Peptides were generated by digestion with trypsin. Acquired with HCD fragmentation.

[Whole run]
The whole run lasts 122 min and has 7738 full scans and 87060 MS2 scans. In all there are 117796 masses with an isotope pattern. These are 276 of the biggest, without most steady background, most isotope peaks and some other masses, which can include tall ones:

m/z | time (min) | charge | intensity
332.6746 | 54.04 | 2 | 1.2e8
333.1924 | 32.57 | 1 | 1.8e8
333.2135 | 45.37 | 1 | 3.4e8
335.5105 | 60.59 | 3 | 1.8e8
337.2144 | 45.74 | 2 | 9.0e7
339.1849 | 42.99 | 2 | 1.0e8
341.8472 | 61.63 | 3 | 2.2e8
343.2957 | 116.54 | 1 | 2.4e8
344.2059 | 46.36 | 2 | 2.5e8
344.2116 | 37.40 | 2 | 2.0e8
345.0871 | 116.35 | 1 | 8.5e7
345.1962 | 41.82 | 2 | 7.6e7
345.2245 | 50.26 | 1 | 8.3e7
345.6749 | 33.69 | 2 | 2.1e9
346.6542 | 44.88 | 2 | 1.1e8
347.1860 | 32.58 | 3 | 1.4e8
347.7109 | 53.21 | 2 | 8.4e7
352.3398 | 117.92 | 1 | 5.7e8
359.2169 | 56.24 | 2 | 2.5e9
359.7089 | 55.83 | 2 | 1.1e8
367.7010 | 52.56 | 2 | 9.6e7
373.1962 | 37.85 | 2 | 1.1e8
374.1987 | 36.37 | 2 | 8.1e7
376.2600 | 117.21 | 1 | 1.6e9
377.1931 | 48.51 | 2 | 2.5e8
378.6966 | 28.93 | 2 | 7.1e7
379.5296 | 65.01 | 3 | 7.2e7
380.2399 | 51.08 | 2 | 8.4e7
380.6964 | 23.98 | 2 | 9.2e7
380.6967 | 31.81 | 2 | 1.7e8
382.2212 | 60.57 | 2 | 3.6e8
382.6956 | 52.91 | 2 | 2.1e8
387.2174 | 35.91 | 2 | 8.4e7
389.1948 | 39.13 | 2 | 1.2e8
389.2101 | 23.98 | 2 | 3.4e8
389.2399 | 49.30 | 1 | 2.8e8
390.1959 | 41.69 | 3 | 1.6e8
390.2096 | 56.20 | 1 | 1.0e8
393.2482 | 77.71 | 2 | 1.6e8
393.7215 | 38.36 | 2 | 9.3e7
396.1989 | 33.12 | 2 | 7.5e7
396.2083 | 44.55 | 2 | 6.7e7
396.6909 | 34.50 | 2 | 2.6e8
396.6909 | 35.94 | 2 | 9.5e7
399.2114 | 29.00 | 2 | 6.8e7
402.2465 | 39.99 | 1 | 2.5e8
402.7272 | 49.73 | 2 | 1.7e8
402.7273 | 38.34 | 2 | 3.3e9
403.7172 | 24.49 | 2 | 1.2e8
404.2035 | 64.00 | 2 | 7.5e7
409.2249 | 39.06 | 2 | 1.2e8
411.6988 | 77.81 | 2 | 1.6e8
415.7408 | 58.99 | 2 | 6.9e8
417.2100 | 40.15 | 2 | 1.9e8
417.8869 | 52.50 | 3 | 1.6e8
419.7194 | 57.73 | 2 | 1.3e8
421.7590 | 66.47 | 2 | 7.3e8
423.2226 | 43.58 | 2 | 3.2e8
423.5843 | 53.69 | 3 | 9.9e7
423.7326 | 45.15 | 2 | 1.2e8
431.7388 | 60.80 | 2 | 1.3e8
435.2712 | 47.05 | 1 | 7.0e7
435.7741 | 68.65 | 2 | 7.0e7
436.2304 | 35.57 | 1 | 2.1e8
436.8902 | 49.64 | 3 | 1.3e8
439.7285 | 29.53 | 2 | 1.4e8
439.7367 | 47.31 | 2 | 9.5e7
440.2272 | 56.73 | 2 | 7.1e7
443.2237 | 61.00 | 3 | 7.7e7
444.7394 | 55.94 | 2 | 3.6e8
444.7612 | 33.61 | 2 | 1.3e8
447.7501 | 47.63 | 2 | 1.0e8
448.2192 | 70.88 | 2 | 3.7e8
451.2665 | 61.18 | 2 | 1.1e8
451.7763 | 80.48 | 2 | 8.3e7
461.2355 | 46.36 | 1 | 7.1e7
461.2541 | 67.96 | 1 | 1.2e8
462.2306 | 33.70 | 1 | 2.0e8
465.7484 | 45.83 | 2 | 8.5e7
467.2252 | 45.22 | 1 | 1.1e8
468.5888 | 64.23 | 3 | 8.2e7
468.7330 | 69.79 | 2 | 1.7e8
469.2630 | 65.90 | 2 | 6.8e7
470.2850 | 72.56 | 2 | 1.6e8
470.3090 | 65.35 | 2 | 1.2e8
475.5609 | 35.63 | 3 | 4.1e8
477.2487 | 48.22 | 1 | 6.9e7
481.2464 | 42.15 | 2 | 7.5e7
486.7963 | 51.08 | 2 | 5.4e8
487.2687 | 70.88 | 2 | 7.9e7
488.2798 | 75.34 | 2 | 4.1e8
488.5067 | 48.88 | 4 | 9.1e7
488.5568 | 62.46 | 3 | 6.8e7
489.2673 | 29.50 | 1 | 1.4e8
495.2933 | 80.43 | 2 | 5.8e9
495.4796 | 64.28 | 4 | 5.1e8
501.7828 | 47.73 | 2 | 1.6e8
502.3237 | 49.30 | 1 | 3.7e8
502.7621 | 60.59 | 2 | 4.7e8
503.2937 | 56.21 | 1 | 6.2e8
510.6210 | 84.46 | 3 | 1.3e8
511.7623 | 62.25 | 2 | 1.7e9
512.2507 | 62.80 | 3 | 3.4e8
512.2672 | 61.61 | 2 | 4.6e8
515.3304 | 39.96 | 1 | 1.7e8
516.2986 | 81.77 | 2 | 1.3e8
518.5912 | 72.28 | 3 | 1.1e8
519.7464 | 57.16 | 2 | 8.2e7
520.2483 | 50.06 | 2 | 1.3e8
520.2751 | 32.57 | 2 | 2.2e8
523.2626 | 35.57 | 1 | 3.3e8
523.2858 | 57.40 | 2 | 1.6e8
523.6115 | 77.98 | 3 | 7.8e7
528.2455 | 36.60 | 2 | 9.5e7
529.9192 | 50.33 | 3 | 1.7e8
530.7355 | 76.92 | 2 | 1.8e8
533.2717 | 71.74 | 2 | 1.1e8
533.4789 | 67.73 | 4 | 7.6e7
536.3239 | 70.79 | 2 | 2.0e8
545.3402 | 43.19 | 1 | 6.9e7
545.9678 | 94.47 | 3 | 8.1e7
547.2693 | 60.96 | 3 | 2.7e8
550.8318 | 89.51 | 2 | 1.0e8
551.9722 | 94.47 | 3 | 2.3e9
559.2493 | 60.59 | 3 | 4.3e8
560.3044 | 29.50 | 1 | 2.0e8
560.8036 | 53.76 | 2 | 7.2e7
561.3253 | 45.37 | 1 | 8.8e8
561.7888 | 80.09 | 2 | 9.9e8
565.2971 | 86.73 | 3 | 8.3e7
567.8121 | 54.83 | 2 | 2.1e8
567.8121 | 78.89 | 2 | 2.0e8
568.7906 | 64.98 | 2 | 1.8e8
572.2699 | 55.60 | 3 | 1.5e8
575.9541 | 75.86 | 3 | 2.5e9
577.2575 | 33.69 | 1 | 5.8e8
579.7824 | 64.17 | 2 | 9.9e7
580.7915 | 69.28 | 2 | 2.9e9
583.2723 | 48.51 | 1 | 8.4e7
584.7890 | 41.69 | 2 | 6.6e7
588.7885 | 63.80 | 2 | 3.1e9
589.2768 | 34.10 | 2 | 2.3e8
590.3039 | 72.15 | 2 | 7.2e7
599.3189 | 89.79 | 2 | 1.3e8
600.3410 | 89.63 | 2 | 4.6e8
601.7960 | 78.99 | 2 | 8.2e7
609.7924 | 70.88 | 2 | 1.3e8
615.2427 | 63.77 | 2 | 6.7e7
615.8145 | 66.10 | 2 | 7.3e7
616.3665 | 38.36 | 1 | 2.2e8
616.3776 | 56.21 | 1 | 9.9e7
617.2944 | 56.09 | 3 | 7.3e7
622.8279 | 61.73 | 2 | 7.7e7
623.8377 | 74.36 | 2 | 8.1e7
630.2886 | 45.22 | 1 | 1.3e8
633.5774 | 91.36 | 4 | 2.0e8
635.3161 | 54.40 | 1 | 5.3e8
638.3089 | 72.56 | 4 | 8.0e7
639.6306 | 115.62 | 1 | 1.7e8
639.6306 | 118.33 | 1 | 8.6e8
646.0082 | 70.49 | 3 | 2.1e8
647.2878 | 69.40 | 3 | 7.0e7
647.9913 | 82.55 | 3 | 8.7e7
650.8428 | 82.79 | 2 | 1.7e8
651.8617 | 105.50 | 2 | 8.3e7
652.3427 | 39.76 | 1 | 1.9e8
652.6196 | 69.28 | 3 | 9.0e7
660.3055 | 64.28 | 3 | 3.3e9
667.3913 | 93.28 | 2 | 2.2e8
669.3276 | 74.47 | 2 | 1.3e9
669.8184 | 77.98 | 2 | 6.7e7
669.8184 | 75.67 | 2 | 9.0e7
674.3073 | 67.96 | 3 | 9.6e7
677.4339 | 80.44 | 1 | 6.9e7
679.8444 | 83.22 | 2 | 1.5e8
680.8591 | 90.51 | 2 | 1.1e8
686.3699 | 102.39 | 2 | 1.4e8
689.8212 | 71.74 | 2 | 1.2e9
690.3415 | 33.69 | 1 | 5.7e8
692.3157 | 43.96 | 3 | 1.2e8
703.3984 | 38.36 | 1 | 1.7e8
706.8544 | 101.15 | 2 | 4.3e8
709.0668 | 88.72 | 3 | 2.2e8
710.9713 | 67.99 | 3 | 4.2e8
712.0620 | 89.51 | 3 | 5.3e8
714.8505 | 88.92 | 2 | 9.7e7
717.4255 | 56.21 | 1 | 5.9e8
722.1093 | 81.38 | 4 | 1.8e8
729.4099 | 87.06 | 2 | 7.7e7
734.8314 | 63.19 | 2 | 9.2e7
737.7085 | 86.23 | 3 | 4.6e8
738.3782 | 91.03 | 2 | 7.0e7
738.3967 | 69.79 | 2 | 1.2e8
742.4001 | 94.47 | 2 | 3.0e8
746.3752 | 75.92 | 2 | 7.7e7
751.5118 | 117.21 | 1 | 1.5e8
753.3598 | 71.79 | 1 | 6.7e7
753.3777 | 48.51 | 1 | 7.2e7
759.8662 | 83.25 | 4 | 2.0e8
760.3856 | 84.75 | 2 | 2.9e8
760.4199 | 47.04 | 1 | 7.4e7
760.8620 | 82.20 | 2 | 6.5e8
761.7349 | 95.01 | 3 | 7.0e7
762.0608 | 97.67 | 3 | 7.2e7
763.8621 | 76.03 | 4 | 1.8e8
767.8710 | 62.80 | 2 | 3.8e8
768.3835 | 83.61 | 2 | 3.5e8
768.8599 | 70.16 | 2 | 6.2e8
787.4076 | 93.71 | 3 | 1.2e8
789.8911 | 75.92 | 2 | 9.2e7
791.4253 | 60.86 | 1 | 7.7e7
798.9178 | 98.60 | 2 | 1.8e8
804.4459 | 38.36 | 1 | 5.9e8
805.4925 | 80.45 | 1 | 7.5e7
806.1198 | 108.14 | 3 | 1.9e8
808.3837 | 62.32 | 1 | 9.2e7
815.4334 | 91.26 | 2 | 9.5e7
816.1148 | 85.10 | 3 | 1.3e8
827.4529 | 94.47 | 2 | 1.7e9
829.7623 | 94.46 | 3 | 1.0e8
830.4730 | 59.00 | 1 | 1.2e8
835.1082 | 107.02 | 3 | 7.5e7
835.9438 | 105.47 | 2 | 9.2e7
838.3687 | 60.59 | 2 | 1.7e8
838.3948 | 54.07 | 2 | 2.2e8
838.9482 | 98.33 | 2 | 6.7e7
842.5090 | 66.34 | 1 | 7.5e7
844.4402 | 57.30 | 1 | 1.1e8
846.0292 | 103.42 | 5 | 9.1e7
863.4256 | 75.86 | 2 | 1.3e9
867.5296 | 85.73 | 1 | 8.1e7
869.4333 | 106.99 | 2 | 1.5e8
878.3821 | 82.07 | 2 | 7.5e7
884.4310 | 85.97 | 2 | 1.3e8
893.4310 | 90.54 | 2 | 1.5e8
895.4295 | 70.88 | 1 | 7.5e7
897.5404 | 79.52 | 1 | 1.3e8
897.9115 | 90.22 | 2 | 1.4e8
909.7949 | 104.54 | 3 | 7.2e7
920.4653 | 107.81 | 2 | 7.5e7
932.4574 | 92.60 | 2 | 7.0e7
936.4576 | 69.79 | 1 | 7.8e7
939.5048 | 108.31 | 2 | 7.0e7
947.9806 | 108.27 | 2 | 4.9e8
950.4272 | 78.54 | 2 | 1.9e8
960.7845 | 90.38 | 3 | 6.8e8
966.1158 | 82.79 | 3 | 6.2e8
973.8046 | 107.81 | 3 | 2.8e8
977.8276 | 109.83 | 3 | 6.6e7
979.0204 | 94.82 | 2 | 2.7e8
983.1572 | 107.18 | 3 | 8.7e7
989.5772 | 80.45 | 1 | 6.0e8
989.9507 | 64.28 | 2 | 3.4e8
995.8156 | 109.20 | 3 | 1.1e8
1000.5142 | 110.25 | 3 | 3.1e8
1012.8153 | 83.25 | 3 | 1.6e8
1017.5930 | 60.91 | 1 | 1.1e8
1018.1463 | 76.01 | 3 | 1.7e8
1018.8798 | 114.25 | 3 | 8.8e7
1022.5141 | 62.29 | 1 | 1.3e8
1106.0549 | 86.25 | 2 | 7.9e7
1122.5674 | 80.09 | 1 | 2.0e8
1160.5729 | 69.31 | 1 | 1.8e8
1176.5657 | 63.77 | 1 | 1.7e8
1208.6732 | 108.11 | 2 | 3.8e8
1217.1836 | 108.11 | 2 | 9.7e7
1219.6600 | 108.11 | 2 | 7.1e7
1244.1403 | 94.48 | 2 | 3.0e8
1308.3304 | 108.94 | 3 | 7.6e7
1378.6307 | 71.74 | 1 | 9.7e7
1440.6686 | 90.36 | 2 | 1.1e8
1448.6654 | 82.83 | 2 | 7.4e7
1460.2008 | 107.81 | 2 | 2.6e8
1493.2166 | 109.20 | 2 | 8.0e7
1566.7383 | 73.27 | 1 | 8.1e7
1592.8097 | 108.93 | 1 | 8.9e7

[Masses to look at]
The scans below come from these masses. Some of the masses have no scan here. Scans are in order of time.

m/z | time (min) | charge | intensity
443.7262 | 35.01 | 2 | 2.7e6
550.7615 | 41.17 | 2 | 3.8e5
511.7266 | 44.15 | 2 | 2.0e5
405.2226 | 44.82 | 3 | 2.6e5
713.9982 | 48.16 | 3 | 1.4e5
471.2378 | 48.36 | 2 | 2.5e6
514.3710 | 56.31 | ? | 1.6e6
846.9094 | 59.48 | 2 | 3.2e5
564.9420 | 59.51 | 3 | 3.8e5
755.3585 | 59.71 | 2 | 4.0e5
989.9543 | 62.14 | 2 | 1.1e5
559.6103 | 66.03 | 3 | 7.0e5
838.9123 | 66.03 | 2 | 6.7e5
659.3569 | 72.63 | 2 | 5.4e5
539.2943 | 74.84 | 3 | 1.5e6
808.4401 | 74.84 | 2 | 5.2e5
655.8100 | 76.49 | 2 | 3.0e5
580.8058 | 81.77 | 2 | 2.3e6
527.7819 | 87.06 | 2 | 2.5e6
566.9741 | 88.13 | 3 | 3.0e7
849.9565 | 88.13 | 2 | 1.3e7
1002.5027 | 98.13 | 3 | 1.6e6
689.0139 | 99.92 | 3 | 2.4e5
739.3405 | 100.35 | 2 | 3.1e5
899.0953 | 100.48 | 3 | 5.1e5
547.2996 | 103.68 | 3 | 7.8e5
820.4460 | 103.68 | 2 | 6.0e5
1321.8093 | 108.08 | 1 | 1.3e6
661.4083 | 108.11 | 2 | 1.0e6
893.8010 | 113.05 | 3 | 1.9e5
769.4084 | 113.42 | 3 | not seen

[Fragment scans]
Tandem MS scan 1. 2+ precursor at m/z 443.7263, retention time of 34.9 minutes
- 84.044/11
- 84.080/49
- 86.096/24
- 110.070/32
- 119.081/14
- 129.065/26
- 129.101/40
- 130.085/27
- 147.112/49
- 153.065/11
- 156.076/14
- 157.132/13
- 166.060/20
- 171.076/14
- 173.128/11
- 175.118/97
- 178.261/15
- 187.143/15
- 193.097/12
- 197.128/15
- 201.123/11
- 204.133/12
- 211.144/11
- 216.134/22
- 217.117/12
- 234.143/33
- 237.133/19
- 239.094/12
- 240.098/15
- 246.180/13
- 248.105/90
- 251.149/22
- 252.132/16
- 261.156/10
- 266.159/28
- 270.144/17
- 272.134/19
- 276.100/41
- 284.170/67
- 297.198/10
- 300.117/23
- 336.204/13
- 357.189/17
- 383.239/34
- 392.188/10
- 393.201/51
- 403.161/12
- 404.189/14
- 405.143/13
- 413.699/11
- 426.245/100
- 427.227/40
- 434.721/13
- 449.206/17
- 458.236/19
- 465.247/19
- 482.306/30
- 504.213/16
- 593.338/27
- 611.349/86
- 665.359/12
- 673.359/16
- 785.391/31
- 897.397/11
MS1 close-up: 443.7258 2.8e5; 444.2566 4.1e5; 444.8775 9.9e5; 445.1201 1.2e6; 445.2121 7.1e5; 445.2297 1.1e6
Peptide call: TC[+71.0371]EVVHK (probable, 90%)
Identified fragments:
248.11  a2
611.35  y5
284.17  y2
393.20  y6^2
147.11  y1
84.08  immonium K-NH3
276.10  b2
129.10  y1-H2O
383.24  y3
110.07  immonium H
785.39  y6
482.31  y4
266.16  y2-H2O
593.34  y5-H2O
130.09  y1-NH3
465.25  int. EVVH
504.21  b4
434.72  precursor-H2O^2
405.14  b3
336.20  int. VVH
403.16  int. C[+71.0371]EV
84.04  immonium E-H2O

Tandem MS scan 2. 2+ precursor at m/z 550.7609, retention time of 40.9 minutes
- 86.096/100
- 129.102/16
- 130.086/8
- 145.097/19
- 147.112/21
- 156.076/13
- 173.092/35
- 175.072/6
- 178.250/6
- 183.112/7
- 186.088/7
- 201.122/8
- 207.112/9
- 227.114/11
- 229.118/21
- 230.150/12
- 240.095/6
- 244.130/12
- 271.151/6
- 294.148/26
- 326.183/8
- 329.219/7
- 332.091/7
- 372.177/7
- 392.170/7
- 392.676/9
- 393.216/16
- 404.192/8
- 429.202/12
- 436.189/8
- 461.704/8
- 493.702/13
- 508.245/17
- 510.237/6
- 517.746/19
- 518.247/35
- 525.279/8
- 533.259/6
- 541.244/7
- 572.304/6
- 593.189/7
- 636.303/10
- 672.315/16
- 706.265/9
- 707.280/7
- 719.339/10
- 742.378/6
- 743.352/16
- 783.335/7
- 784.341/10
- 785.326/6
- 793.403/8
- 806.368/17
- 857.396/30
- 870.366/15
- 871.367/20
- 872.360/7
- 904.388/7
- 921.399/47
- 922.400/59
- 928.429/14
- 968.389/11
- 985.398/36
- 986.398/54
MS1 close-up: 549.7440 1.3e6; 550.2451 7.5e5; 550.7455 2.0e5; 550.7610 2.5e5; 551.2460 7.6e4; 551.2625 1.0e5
Peptide call: TAANAM[Oxidation]QAVAH (secure, 99%)
Identified fragments:
173.09  b2
857.40  y8
145.10  a2
508.25  y5-NH3
672.32  y6
743.35  y7
928.43  y9
156.08  y1
244.13  b3
227.11  y2
525.28  y5
326.18  y3
372.18  y7^2

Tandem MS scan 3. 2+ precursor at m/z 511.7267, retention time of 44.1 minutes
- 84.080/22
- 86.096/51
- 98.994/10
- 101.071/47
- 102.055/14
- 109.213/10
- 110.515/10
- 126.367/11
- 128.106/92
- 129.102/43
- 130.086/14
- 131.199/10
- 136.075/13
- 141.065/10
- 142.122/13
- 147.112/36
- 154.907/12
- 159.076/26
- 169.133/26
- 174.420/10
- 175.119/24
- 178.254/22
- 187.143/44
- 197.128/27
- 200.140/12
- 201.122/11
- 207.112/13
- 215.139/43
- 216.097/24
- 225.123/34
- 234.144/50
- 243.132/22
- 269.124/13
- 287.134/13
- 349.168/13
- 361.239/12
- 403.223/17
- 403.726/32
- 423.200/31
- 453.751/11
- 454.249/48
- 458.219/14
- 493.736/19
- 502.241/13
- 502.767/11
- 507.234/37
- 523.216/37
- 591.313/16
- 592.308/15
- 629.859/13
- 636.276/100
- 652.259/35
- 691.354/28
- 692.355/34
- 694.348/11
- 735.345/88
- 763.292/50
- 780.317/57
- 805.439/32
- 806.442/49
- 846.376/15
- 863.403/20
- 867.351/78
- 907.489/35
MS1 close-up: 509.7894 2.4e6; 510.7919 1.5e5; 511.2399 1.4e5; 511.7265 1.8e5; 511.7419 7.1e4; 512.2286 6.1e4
Peptide call: LEQENM[Oxidation]DK (favoured, 80%)
Identified fragments:
780.32  y6
86.10  immonium L/I
763.29  y6-NH3
101.07  immonium Q
215.14  a2
129.10  y1-H2O
523.22  y4
147.11  y1
652.26  y5
225.12  b2-H2O
84.08  immonium K-NH3
243.13  b2
130.09  y1-NH3
102.06  immonium E

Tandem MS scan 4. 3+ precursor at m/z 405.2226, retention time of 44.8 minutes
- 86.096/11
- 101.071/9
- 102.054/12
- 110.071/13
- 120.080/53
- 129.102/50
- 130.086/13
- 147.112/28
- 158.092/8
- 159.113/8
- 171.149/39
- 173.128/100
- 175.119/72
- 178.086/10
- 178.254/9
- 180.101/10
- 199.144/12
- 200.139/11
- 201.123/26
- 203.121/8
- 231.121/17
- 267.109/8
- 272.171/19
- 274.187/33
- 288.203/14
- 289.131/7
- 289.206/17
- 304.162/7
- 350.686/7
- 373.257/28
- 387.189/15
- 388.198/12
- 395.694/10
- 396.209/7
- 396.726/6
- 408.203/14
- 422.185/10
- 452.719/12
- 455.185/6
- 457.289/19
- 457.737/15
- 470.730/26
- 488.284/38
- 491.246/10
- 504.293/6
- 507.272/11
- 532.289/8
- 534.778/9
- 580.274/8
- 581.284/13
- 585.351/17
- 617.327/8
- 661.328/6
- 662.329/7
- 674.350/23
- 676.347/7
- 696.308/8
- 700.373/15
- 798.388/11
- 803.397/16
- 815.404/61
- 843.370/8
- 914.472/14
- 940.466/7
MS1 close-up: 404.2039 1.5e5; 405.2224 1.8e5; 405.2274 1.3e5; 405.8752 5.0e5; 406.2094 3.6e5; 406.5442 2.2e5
Peptide call: TVVVDDQGKPR (secure, 99%)
Identified fragments:
173.13  a2
175.12  y1
815.40  y7
201.12  b2
272.17  y2
457.29  y4
585.35  y5
457.74  y8^2
700.37  y6
408.20  y7^2
914.47  y8
507.27  y9^2
101.07  immonium Q
158.09  y1-NH3
350.69  y6^2
Probably co-isolated: FKHEGEDVVR, charge 3, m/z 405.88; its peaks: y2 274.19, y3 373.26, y4 488.28, y5 617.33, y6 674.35

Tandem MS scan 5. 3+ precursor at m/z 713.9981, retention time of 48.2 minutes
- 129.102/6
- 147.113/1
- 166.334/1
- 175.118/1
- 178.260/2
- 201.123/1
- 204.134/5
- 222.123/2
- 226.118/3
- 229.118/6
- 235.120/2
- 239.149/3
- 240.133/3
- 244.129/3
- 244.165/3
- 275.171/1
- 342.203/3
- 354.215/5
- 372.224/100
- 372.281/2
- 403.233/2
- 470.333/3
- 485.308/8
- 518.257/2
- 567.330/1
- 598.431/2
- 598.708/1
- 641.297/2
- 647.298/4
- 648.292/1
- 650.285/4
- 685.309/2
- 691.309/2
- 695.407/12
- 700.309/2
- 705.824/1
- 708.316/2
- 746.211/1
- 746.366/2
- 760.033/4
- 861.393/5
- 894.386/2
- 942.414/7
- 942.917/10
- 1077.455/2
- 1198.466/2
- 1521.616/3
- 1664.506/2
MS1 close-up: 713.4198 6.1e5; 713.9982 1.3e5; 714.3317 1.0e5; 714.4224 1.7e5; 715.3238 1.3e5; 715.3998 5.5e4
Peptide call: KQPHKAEDESEDVEDVER (secure, 99%)
Identified fragments:
942.92  y16^2 13C
942.41  y16^2
354.22  b3
861.39  y7
647.30  y5
239.15  b2-H2O
1521.62  y13
240.13  b2-NH3
746.37  y6
518.26  y4
708.32  precursor-NH3^3
403.23  y3
175.12  y1

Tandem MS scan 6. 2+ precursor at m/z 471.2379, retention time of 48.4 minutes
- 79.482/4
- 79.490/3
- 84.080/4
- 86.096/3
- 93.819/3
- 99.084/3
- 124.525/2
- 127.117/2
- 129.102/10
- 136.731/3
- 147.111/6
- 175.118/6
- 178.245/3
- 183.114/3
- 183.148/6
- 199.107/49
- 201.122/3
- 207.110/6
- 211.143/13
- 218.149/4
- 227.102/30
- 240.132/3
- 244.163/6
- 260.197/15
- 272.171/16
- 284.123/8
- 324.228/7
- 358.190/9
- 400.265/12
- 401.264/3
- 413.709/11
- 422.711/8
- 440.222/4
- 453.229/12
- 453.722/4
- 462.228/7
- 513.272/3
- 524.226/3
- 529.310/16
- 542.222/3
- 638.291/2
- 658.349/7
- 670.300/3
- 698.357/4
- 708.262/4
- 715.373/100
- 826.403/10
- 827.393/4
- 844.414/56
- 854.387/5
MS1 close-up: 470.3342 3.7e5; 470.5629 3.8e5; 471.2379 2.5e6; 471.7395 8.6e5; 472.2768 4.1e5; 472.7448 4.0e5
Peptide call: [Acetyl]-PSGGTDIPR (probable, 90%)
Identified fragments:
715.37  y7
199.11  a2
227.10  b2
272.17  y2
211.14  int. IP
358.19  y7^2
284.12  b3
462.23  precursor-H2O^2
658.35  y6
183.15  int. IP-CO
175.12  y1
86.10  immonium L/I
670.30  b7

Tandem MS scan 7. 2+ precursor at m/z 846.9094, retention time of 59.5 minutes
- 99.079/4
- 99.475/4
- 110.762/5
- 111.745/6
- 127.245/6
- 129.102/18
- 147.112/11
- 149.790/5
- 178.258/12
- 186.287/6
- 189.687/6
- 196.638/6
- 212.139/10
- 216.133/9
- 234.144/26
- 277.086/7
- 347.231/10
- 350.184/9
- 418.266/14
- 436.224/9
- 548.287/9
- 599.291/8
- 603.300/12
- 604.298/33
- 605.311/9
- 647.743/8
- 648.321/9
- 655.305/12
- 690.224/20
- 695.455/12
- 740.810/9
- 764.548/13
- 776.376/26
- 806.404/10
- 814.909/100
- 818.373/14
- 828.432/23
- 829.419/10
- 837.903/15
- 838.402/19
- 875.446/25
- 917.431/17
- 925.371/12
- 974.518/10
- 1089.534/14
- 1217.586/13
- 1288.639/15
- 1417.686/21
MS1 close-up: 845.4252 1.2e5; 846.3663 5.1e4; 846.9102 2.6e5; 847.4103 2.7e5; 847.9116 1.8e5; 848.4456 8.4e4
Peptide call: KM[Oxidation]EAQDVVQDDALSK (secure, 99%)
Identified fragments:
814.91  precursor-CH4SO^2
776.38  y7
234.14  y2
875.45  y8
1417.69  y13
838.40  precursor-NH3^2
129.10  y1-H2O
917.43  b8
837.90  precursor-H2O^2
1288.64  y12
1089.53  y10
818.37  b7
418.27  y4
1217.59  y11
655.31  b6-CH4SO
147.11  y1
347.23  y3
974.52  y9
212.14  b2-CH4SO
216.13  y2-H2O
648.32  y6

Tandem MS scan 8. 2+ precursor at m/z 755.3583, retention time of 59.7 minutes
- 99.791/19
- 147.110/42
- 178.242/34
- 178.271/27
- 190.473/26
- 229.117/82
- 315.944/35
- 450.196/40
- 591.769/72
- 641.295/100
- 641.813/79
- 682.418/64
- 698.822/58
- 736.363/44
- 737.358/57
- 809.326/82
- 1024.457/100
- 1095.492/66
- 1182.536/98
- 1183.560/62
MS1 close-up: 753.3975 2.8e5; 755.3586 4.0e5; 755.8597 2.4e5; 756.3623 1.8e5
Peptide call: LDVSASKTEEC[+71.0371]EK (probable, 90%)
Identified fragments:
641.30  y11^2
1024.46  y8
1182.54  y10
229.12  b2
809.33  y6
591.77  y10^2
1095.49  y9
698.82  y12^2
147.11  y1
450.20  y3

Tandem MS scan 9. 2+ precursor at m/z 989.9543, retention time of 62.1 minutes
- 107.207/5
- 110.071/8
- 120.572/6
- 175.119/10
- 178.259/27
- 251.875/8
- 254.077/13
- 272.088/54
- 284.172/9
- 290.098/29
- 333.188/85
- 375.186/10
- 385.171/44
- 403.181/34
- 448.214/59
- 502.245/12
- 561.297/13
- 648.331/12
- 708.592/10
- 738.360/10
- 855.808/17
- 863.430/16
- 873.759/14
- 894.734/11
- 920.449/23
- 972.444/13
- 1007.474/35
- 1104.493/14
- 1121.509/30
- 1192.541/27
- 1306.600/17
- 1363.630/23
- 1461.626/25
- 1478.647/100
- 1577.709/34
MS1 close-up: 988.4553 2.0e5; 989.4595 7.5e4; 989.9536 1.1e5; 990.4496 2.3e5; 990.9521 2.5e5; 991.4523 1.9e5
Peptide call: DSSLVNGNANSGGGTSIN[Deamidated]GTR (secure, 99%)
Identified fragments:
333.19  y3
448.21  y4
272.09  b3-H2O
385.17  b4-H2O
1007.47  y11
403.18  b4
1121.51  y12
290.10  b3
1192.54  y13
920.45  y10
1363.63  y15
1306.60  y14
863.43  y9
1104.49  y12-NH3
561.30  y5
972.44  b10
648.33  y6
502.25  b5
375.19  a4
175.12  y1

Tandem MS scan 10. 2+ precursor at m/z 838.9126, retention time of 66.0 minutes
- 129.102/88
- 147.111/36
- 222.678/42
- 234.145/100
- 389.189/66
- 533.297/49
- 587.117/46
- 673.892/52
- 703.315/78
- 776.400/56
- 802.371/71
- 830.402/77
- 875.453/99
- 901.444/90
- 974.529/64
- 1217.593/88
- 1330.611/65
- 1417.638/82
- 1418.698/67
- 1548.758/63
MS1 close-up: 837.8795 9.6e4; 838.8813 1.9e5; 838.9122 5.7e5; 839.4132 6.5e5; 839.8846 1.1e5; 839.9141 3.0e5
Compared with scan 7, this peptide measures about 15.99 Da lighter. Shared peaks include scan 7's y1, y2, y8, y9 and y11. Shifted by that mass: scan 7's b7 to 802.37, b8 to 901.44.
Peptide call: KMEAQDVVQDDALSK (secure, 99%)
Identified fragments:
234.15  y2
875.45  y8
901.44  b8
1217.59  y11
129.10  y1-H2O
703.32  b6
830.40  precursor-NH3^2
802.37  b7
389.19  b3
1330.61  b12
974.53  y9
1548.76  y14
533.30  y5
147.11  y1

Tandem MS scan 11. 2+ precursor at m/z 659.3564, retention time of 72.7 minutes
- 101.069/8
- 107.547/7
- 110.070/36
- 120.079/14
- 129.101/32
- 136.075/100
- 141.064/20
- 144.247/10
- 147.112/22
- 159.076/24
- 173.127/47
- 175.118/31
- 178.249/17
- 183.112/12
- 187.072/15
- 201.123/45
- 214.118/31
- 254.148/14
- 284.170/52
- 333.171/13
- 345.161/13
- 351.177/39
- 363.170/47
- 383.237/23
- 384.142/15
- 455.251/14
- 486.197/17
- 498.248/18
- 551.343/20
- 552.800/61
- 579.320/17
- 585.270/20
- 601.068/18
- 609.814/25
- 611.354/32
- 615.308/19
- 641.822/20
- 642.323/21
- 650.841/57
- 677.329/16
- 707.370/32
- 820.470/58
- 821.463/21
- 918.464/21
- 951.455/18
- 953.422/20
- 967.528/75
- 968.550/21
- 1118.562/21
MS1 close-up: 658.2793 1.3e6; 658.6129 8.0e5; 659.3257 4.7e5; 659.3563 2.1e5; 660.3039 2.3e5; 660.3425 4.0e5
Peptide call: VNHFIQEFKR (secure, 99%)
Identified fragments:
967.53  y7
552.80  y8^2
820.47  y6
650.84  precursor-NH3^2
351.18  b3
110.07  immonium H
707.37  y5
214.12  b2
175.12  y1
609.81  y9^2
498.25  b4
579.32  y4
120.08  immonium F
333.17  b3-H2O
101.07  immonium Q

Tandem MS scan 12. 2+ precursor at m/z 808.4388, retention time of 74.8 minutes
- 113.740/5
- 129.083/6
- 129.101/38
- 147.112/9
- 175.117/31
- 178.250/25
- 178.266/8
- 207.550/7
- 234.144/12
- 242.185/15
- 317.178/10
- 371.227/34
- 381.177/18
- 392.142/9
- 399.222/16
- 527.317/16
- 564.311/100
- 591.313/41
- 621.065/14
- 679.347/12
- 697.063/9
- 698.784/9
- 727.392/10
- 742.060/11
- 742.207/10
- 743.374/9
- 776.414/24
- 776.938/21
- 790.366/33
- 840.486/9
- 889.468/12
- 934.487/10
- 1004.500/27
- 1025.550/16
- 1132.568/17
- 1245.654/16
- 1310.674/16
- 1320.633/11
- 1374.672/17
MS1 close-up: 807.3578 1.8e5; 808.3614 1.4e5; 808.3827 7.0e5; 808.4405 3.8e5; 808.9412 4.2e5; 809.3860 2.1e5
Peptide call: LKELQDIANPIM[Oxidation]SK (secure, 99%)
Identified fragments:
591.31  y5
129.10  y1-H2O
371.23  b3
1004.50  y9
381.18  y3
1374.67  y12
1132.57  y10
1025.55  b9
1245.65  y11
527.32  y5-CH4SO
242.19  b2
889.47  y8
679.35  y12-NH3^2
234.14  y2
317.18  y3-CH4SO
727.39  b6
147.11  y1
743.37  y13-NH3^2
840.49  b7

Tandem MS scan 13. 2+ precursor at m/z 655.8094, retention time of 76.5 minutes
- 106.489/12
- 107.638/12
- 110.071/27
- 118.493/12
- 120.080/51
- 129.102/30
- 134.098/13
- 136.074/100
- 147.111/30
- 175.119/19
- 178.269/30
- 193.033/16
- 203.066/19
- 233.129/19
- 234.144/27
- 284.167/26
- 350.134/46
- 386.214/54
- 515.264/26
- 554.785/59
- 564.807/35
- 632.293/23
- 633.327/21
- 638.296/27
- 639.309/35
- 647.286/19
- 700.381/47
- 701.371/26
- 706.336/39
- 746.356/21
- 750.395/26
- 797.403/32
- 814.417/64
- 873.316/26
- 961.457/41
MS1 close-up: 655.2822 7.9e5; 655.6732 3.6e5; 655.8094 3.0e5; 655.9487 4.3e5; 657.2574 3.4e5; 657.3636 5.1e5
Peptide call: SDFFNGKEPNR (secure, 99%)
Identified fragments:
814.42  y7
554.79  y9^2
386.21  y3
120.08  immonium F
700.38  y6
350.13  b3
797.40  y7-NH3
515.26  y4
647.29  precursor-NH3^2
175.12  y1
203.07  b2

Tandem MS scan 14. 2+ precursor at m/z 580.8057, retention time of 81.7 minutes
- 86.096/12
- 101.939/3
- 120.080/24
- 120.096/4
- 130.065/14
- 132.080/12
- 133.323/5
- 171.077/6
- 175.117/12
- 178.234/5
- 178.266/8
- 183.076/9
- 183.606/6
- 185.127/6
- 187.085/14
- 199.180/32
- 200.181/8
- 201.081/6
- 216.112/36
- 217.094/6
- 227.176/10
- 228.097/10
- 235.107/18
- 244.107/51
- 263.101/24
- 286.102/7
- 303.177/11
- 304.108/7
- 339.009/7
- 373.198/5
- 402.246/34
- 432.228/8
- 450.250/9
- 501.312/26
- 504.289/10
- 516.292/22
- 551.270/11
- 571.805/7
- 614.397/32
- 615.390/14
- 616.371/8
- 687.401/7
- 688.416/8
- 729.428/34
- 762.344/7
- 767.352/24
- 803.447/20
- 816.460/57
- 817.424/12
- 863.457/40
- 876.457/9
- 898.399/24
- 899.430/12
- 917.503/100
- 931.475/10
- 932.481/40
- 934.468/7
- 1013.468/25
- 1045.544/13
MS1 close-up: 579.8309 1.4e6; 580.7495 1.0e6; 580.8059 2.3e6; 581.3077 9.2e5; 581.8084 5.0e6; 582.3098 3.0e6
Peptide call: GWTSDLVVQR (secure, 99%)
Identified fragments:
917.50  y8
816.46  y7
244.11  b2
216.11  a2
729.43  y6
402.25  y3
614.40  y5
501.31  y4
86.10  immonium L/I
175.12  y1
303.18  y2
450.25  y8-H2O^2
571.81  precursor-H2O^2

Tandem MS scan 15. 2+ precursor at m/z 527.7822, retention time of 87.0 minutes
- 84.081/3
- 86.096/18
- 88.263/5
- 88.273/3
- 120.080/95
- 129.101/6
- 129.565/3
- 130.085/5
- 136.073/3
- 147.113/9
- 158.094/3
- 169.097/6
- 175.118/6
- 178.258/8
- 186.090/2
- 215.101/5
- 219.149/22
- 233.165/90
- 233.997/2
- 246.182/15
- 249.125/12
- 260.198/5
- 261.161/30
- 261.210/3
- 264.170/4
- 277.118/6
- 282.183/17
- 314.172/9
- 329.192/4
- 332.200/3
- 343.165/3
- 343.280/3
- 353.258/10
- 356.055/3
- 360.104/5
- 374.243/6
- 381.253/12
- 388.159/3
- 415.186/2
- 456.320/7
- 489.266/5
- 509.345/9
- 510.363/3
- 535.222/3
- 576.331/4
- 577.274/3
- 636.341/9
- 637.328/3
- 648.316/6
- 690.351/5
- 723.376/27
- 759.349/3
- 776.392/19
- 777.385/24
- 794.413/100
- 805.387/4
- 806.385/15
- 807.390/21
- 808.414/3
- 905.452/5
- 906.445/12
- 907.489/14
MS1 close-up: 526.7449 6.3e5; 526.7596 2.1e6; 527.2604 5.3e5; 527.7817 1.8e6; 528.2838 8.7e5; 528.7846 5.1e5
Peptide call: FLASFDNLK (secure, 99%)
Identified fragments:
794.41  y7
120.08  immonium F
233.17  a2
261.16  b2
723.38  y6
777.39  y7-NH3
776.39  y7-H2O
86.10  immonium L/I
907.49  y8
147.11  y1
636.34  y5
374.24  y3
260.20  y2
130.09  y1-NH3
489.27  y4
332.20  b3
343.17  int. DNL
84.08  immonium K-NH3

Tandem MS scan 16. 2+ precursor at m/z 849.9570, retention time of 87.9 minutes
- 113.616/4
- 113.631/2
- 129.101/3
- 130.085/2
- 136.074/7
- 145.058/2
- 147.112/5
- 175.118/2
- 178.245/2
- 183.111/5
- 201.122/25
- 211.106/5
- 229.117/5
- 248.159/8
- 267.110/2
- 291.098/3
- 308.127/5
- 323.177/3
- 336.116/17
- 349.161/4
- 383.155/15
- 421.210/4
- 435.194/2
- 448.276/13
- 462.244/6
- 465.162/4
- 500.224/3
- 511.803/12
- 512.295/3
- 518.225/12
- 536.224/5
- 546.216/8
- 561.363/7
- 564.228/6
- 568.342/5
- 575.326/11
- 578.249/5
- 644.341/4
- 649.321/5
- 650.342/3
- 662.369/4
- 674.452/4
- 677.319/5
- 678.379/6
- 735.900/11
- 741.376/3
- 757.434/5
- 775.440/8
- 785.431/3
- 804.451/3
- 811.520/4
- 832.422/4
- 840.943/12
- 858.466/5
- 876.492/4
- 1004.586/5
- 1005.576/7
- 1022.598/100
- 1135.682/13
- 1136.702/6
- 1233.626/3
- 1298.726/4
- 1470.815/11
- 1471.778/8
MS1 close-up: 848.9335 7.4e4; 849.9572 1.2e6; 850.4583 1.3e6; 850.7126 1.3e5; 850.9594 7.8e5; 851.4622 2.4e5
Peptide call: EVN[Deamidated]GYIPNHLISLTK (secure, 98%)
Identified fragments:
1022.60  y9
201.12  a2
336.12  int. N[Deamidated]GY
383.16  b4-H2O
448.28  y4
1135.68  y10
511.80  y9^2
840.94  precursor-H2O^2
735.90  y13^2
1470.82  y13
575.33  int. PNHLI
248.16  y2
546.22  b5-H2O
1005.58  y9-NH3
136.07  immonium Y
561.36  y5
564.23  b5
462.24  int. IPNH
678.38  y12^2
211.11  b2-H2O
229.12  b2
147.11  y1
649.32  a6
677.32  b6
568.34  y10^2
1004.59  y9-H2O
1298.73  y11
349.16  int. PNH
674.45  y6
1233.63  b11-H2O
785.43  y14^2
129.10  y1-H2O
130.09  y1-NH3

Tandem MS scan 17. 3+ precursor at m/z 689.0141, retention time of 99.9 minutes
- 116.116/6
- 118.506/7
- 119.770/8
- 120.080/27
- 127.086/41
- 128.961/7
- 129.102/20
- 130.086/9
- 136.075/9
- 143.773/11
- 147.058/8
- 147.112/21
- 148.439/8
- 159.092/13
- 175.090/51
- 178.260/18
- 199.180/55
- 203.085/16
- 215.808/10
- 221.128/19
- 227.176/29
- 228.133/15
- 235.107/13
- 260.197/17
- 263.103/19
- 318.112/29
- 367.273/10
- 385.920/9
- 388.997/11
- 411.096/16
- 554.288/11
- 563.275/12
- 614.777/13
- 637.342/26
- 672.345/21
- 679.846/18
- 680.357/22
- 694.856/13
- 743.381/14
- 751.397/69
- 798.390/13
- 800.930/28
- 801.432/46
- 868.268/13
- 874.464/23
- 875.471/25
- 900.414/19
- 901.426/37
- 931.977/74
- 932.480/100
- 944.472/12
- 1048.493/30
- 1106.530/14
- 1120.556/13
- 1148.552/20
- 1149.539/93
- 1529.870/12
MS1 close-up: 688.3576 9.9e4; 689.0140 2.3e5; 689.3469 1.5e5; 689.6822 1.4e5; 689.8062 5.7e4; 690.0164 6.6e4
Peptide call: AMDFVLDDRTDEGLNLLK (probable, 90%)
Identified fragments:
932.48  y16^2 13C
931.98  y16^2
751.40  y13^2
175.09  a2
801.43  y14^2 13C
318.11  b3
800.93  y14^2
120.08  immonium F
637.34  y11^2
874.46  y15^2
147.11  y1
129.10  y1-H2O
260.20  y2
203.09  b2
694.86  y12^2
130.09  y1-NH3

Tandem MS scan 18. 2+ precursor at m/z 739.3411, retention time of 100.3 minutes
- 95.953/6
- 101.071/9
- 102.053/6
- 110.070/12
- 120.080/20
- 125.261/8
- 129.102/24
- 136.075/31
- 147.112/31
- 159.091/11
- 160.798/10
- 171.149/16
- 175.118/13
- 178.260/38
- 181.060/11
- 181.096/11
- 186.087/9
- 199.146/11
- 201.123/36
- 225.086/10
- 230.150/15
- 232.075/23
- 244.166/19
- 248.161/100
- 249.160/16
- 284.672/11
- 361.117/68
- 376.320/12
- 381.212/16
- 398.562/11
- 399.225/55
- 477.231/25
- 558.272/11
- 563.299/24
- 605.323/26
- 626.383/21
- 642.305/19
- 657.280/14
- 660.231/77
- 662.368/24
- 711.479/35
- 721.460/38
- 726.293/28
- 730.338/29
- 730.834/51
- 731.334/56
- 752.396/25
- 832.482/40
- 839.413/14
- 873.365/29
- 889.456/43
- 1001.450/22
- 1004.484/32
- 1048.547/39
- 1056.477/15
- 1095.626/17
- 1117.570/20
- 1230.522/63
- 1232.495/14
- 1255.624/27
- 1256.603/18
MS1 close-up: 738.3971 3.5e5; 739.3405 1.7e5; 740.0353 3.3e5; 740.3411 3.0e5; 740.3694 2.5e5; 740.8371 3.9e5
Peptide call: C[+71.0371]GEIDHFKNDTK (probable, 90%)
Identified fragments:
248.16  y2
361.12  b3
1230.52  b10
731.33  precursor-NH3^2 13C
730.83  precursor-NH3^2
889.46  y7
1004.48  y8
147.11  y1
730.34  precursor-H2O^2
873.37  b7
726.29  b6
605.32  y5
752.40  y6
477.23  y4
129.10  y1-H2O
232.08  b2
1001.45  b8
1117.57  y9
120.08  immonium F
230.15  y2-H2O
657.28  b11-H2O^2
110.07  immonium H

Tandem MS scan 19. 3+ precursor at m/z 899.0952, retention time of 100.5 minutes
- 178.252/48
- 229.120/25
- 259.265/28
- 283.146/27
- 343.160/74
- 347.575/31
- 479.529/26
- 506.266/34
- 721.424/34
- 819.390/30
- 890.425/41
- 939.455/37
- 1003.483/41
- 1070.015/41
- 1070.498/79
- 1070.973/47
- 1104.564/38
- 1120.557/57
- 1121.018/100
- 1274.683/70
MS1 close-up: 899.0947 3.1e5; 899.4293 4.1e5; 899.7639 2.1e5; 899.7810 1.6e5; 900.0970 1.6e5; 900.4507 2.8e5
Peptide call: LDNLTSC[+71.0371]FTSMHGLTLAADTEIDR (probable, 90%)
Identified fragments:
343.16  b3
1274.68  y12
890.43  y8
1070.02  y19^2
1104.56  y10
939.46  y17^2
819.39  y7
229.12  b2

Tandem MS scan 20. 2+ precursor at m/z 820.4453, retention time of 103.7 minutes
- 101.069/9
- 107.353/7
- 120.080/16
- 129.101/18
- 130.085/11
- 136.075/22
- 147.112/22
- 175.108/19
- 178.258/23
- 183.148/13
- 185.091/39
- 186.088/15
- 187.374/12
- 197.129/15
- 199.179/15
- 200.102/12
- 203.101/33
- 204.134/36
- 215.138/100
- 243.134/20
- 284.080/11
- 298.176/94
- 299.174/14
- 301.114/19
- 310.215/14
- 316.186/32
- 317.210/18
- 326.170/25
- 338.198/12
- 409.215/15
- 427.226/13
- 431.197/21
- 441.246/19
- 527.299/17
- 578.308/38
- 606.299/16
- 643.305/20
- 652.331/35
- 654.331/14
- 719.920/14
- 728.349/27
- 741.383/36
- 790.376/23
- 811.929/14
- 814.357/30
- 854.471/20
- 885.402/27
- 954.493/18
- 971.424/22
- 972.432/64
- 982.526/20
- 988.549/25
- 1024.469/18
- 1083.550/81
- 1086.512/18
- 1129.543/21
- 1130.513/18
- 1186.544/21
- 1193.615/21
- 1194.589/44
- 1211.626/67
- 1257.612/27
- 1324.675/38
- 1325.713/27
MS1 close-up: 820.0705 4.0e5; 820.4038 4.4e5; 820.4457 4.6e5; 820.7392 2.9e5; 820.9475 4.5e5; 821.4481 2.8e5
Peptide call: TTLLQTQLYHFFK (secure, 99%)
Identified fragments:
215.14  int. TL
298.18  b3-H2O
1083.55  y8
1211.63  y9
1194.59  y9-NH3
185.09  b2-H2O
578.31  y4
741.38  y5
203.10  b2
316.19  b3
136.08  immonium Y
147.11  y1
1193.62  y9-H2O
982.53  y7
854.47  y6
175.11  a2
441.25  y3
129.10  y1-H2O
120.08  immonium F
197.13  int. TL-H2O
654.33  y10-NH3^2
811.93  precursor-NH3^2
130.09  y1-NH3
101.07  immonium Q

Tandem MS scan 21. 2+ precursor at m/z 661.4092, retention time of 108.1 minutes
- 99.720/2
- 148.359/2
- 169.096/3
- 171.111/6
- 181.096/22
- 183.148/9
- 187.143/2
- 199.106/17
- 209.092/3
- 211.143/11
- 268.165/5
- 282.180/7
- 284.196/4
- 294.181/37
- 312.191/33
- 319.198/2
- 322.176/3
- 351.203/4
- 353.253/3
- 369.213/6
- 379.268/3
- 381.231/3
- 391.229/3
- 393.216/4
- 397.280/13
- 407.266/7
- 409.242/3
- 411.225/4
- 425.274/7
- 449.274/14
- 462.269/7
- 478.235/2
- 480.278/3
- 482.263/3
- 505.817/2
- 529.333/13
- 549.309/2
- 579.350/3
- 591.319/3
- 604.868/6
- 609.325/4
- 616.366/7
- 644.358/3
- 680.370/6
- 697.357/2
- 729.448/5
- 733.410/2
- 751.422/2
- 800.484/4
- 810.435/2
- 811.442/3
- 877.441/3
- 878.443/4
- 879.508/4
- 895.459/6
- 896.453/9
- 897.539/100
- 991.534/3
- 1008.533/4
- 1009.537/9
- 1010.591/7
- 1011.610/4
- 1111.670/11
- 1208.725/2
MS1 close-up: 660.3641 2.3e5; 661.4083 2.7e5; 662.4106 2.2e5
Peptide call: IPTIPALSPLTAK (secure, 99%)
Identified fragments:
897.54  y9
294.18  b3-H2O
312.19  b3
181.10  int. PT-H2O
199.11  int. PT
449.27  y9^2
529.33  y5
397.28  a4
211.14  b2
1111.67  y11
183.15  a2
407.27  b4-H2O
616.37  y6
425.27  b4
282.18  int. IPA
604.87  y12^2
369.21  int. PALS
171.11  int. PT-CO
729.45  y7
800.48  y8
284.20  a3
480.28  int. PTIPA
409.24  int. PTIP
169.10  int. PA
579.35  int. PALSPL
505.82  y10^2
1208.73  y12
319.20  y3

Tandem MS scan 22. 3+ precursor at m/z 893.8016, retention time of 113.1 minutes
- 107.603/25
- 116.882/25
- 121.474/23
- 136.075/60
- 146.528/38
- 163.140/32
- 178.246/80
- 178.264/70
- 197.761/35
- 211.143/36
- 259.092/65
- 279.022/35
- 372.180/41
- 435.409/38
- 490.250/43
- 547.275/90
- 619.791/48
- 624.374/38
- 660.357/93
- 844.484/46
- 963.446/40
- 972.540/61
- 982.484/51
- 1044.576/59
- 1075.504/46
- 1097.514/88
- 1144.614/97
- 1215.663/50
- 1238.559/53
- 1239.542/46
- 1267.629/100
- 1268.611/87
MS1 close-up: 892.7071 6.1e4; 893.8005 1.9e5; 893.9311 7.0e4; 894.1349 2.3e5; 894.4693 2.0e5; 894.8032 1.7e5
Peptide call: DKQNSPYELYLLATAQAILGDLDK (probable, 90%)
Identified fragments:
1144.61  y11
660.36  y6
547.28  y5
972.54  y9
136.08  immonium Y
1238.56  b10
1215.66  y12
619.79  b10^2
1075.50  b9
844.48  y8
490.25  y4

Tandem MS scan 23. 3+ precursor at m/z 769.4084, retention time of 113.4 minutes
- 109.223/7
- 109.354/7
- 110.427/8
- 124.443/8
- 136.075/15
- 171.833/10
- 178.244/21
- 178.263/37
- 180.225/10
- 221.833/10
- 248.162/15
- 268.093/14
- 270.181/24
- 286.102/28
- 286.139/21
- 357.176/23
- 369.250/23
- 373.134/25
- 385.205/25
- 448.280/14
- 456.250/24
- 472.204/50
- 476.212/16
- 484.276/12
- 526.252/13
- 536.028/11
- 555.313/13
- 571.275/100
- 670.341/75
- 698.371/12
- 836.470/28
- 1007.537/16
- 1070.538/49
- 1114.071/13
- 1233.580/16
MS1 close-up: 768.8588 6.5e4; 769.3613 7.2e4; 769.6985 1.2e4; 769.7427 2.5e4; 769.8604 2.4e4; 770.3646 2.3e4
Peptide call: LELAQKLHENYEKMESITK via the M+2 peak (uncertain, 45%); else AVGEEALLQHVLSVNEEGQKR (outside chance, 10%)
Different peptides fit this precursor.
Identified fragments (best match):
670.34  b11^2
1070.54  b18-H2O^2
836.47  y7
248.16  y2
136.08  immonium Y
448.28  y4
555.31  b5

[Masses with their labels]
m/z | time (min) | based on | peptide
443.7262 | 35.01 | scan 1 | TC[+71.0371]EVVHK
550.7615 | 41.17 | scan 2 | TAANAM[Oxidation]QAVAH
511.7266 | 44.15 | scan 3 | LEQENM[Oxidation]DK (uncertain)
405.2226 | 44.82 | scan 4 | TVVVDDQGKPR
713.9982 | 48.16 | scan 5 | KQPHKAEDESEDVEDVER
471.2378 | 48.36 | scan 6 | [Acetyl]-PSGGTDIPR
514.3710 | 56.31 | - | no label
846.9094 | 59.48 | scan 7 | KM[Oxidation]EAQDVVQDDALSK
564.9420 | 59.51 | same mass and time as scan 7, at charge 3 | KM[Oxidation]EAQDVVQDDALSK
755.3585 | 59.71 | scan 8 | LDVSASKTEEC[+71.0371]EK
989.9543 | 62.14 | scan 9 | DSSLVNGNANSGGGTSIN[Deamidated]GTR
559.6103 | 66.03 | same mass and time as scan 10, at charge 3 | KMEAQDVVQDDALSK
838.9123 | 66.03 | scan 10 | KMEAQDVVQDDALSK
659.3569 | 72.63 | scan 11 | VNHFIQEFKR
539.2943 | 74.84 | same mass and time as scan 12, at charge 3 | LKELQDIANPIM[Oxidation]SK
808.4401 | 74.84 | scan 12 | LKELQDIANPIM[Oxidation]SK
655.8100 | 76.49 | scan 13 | SDFFNGKEPNR
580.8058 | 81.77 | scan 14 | GWTSDLVVQR
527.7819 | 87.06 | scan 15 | FLASFDNLK
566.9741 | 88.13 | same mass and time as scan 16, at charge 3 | EVN[Deamidated]GYIPNHLISLTK
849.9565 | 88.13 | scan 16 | EVN[Deamidated]GYIPNHLISLTK
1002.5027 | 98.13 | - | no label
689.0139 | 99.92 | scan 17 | AMDFVLDDRTDEGLNLLK
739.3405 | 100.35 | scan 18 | C[+71.0371]GEIDHFKNDTK
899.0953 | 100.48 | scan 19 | LDNLTSC[+71.0371]FTSMHGLTLAADTEIDR
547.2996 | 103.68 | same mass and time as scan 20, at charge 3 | TTLLQTQLYHFFK
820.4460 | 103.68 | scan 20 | TTLLQTQLYHFFK
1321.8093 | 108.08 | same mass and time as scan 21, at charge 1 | IPTIPALSPLTAK
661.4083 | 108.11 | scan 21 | IPTIPALSPLTAK
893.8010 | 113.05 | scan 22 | DKQNSPYELYLLATAQAILGDLDK
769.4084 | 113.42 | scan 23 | LELAQKLHENYEKMESITK via the M+2 peak (only a guess)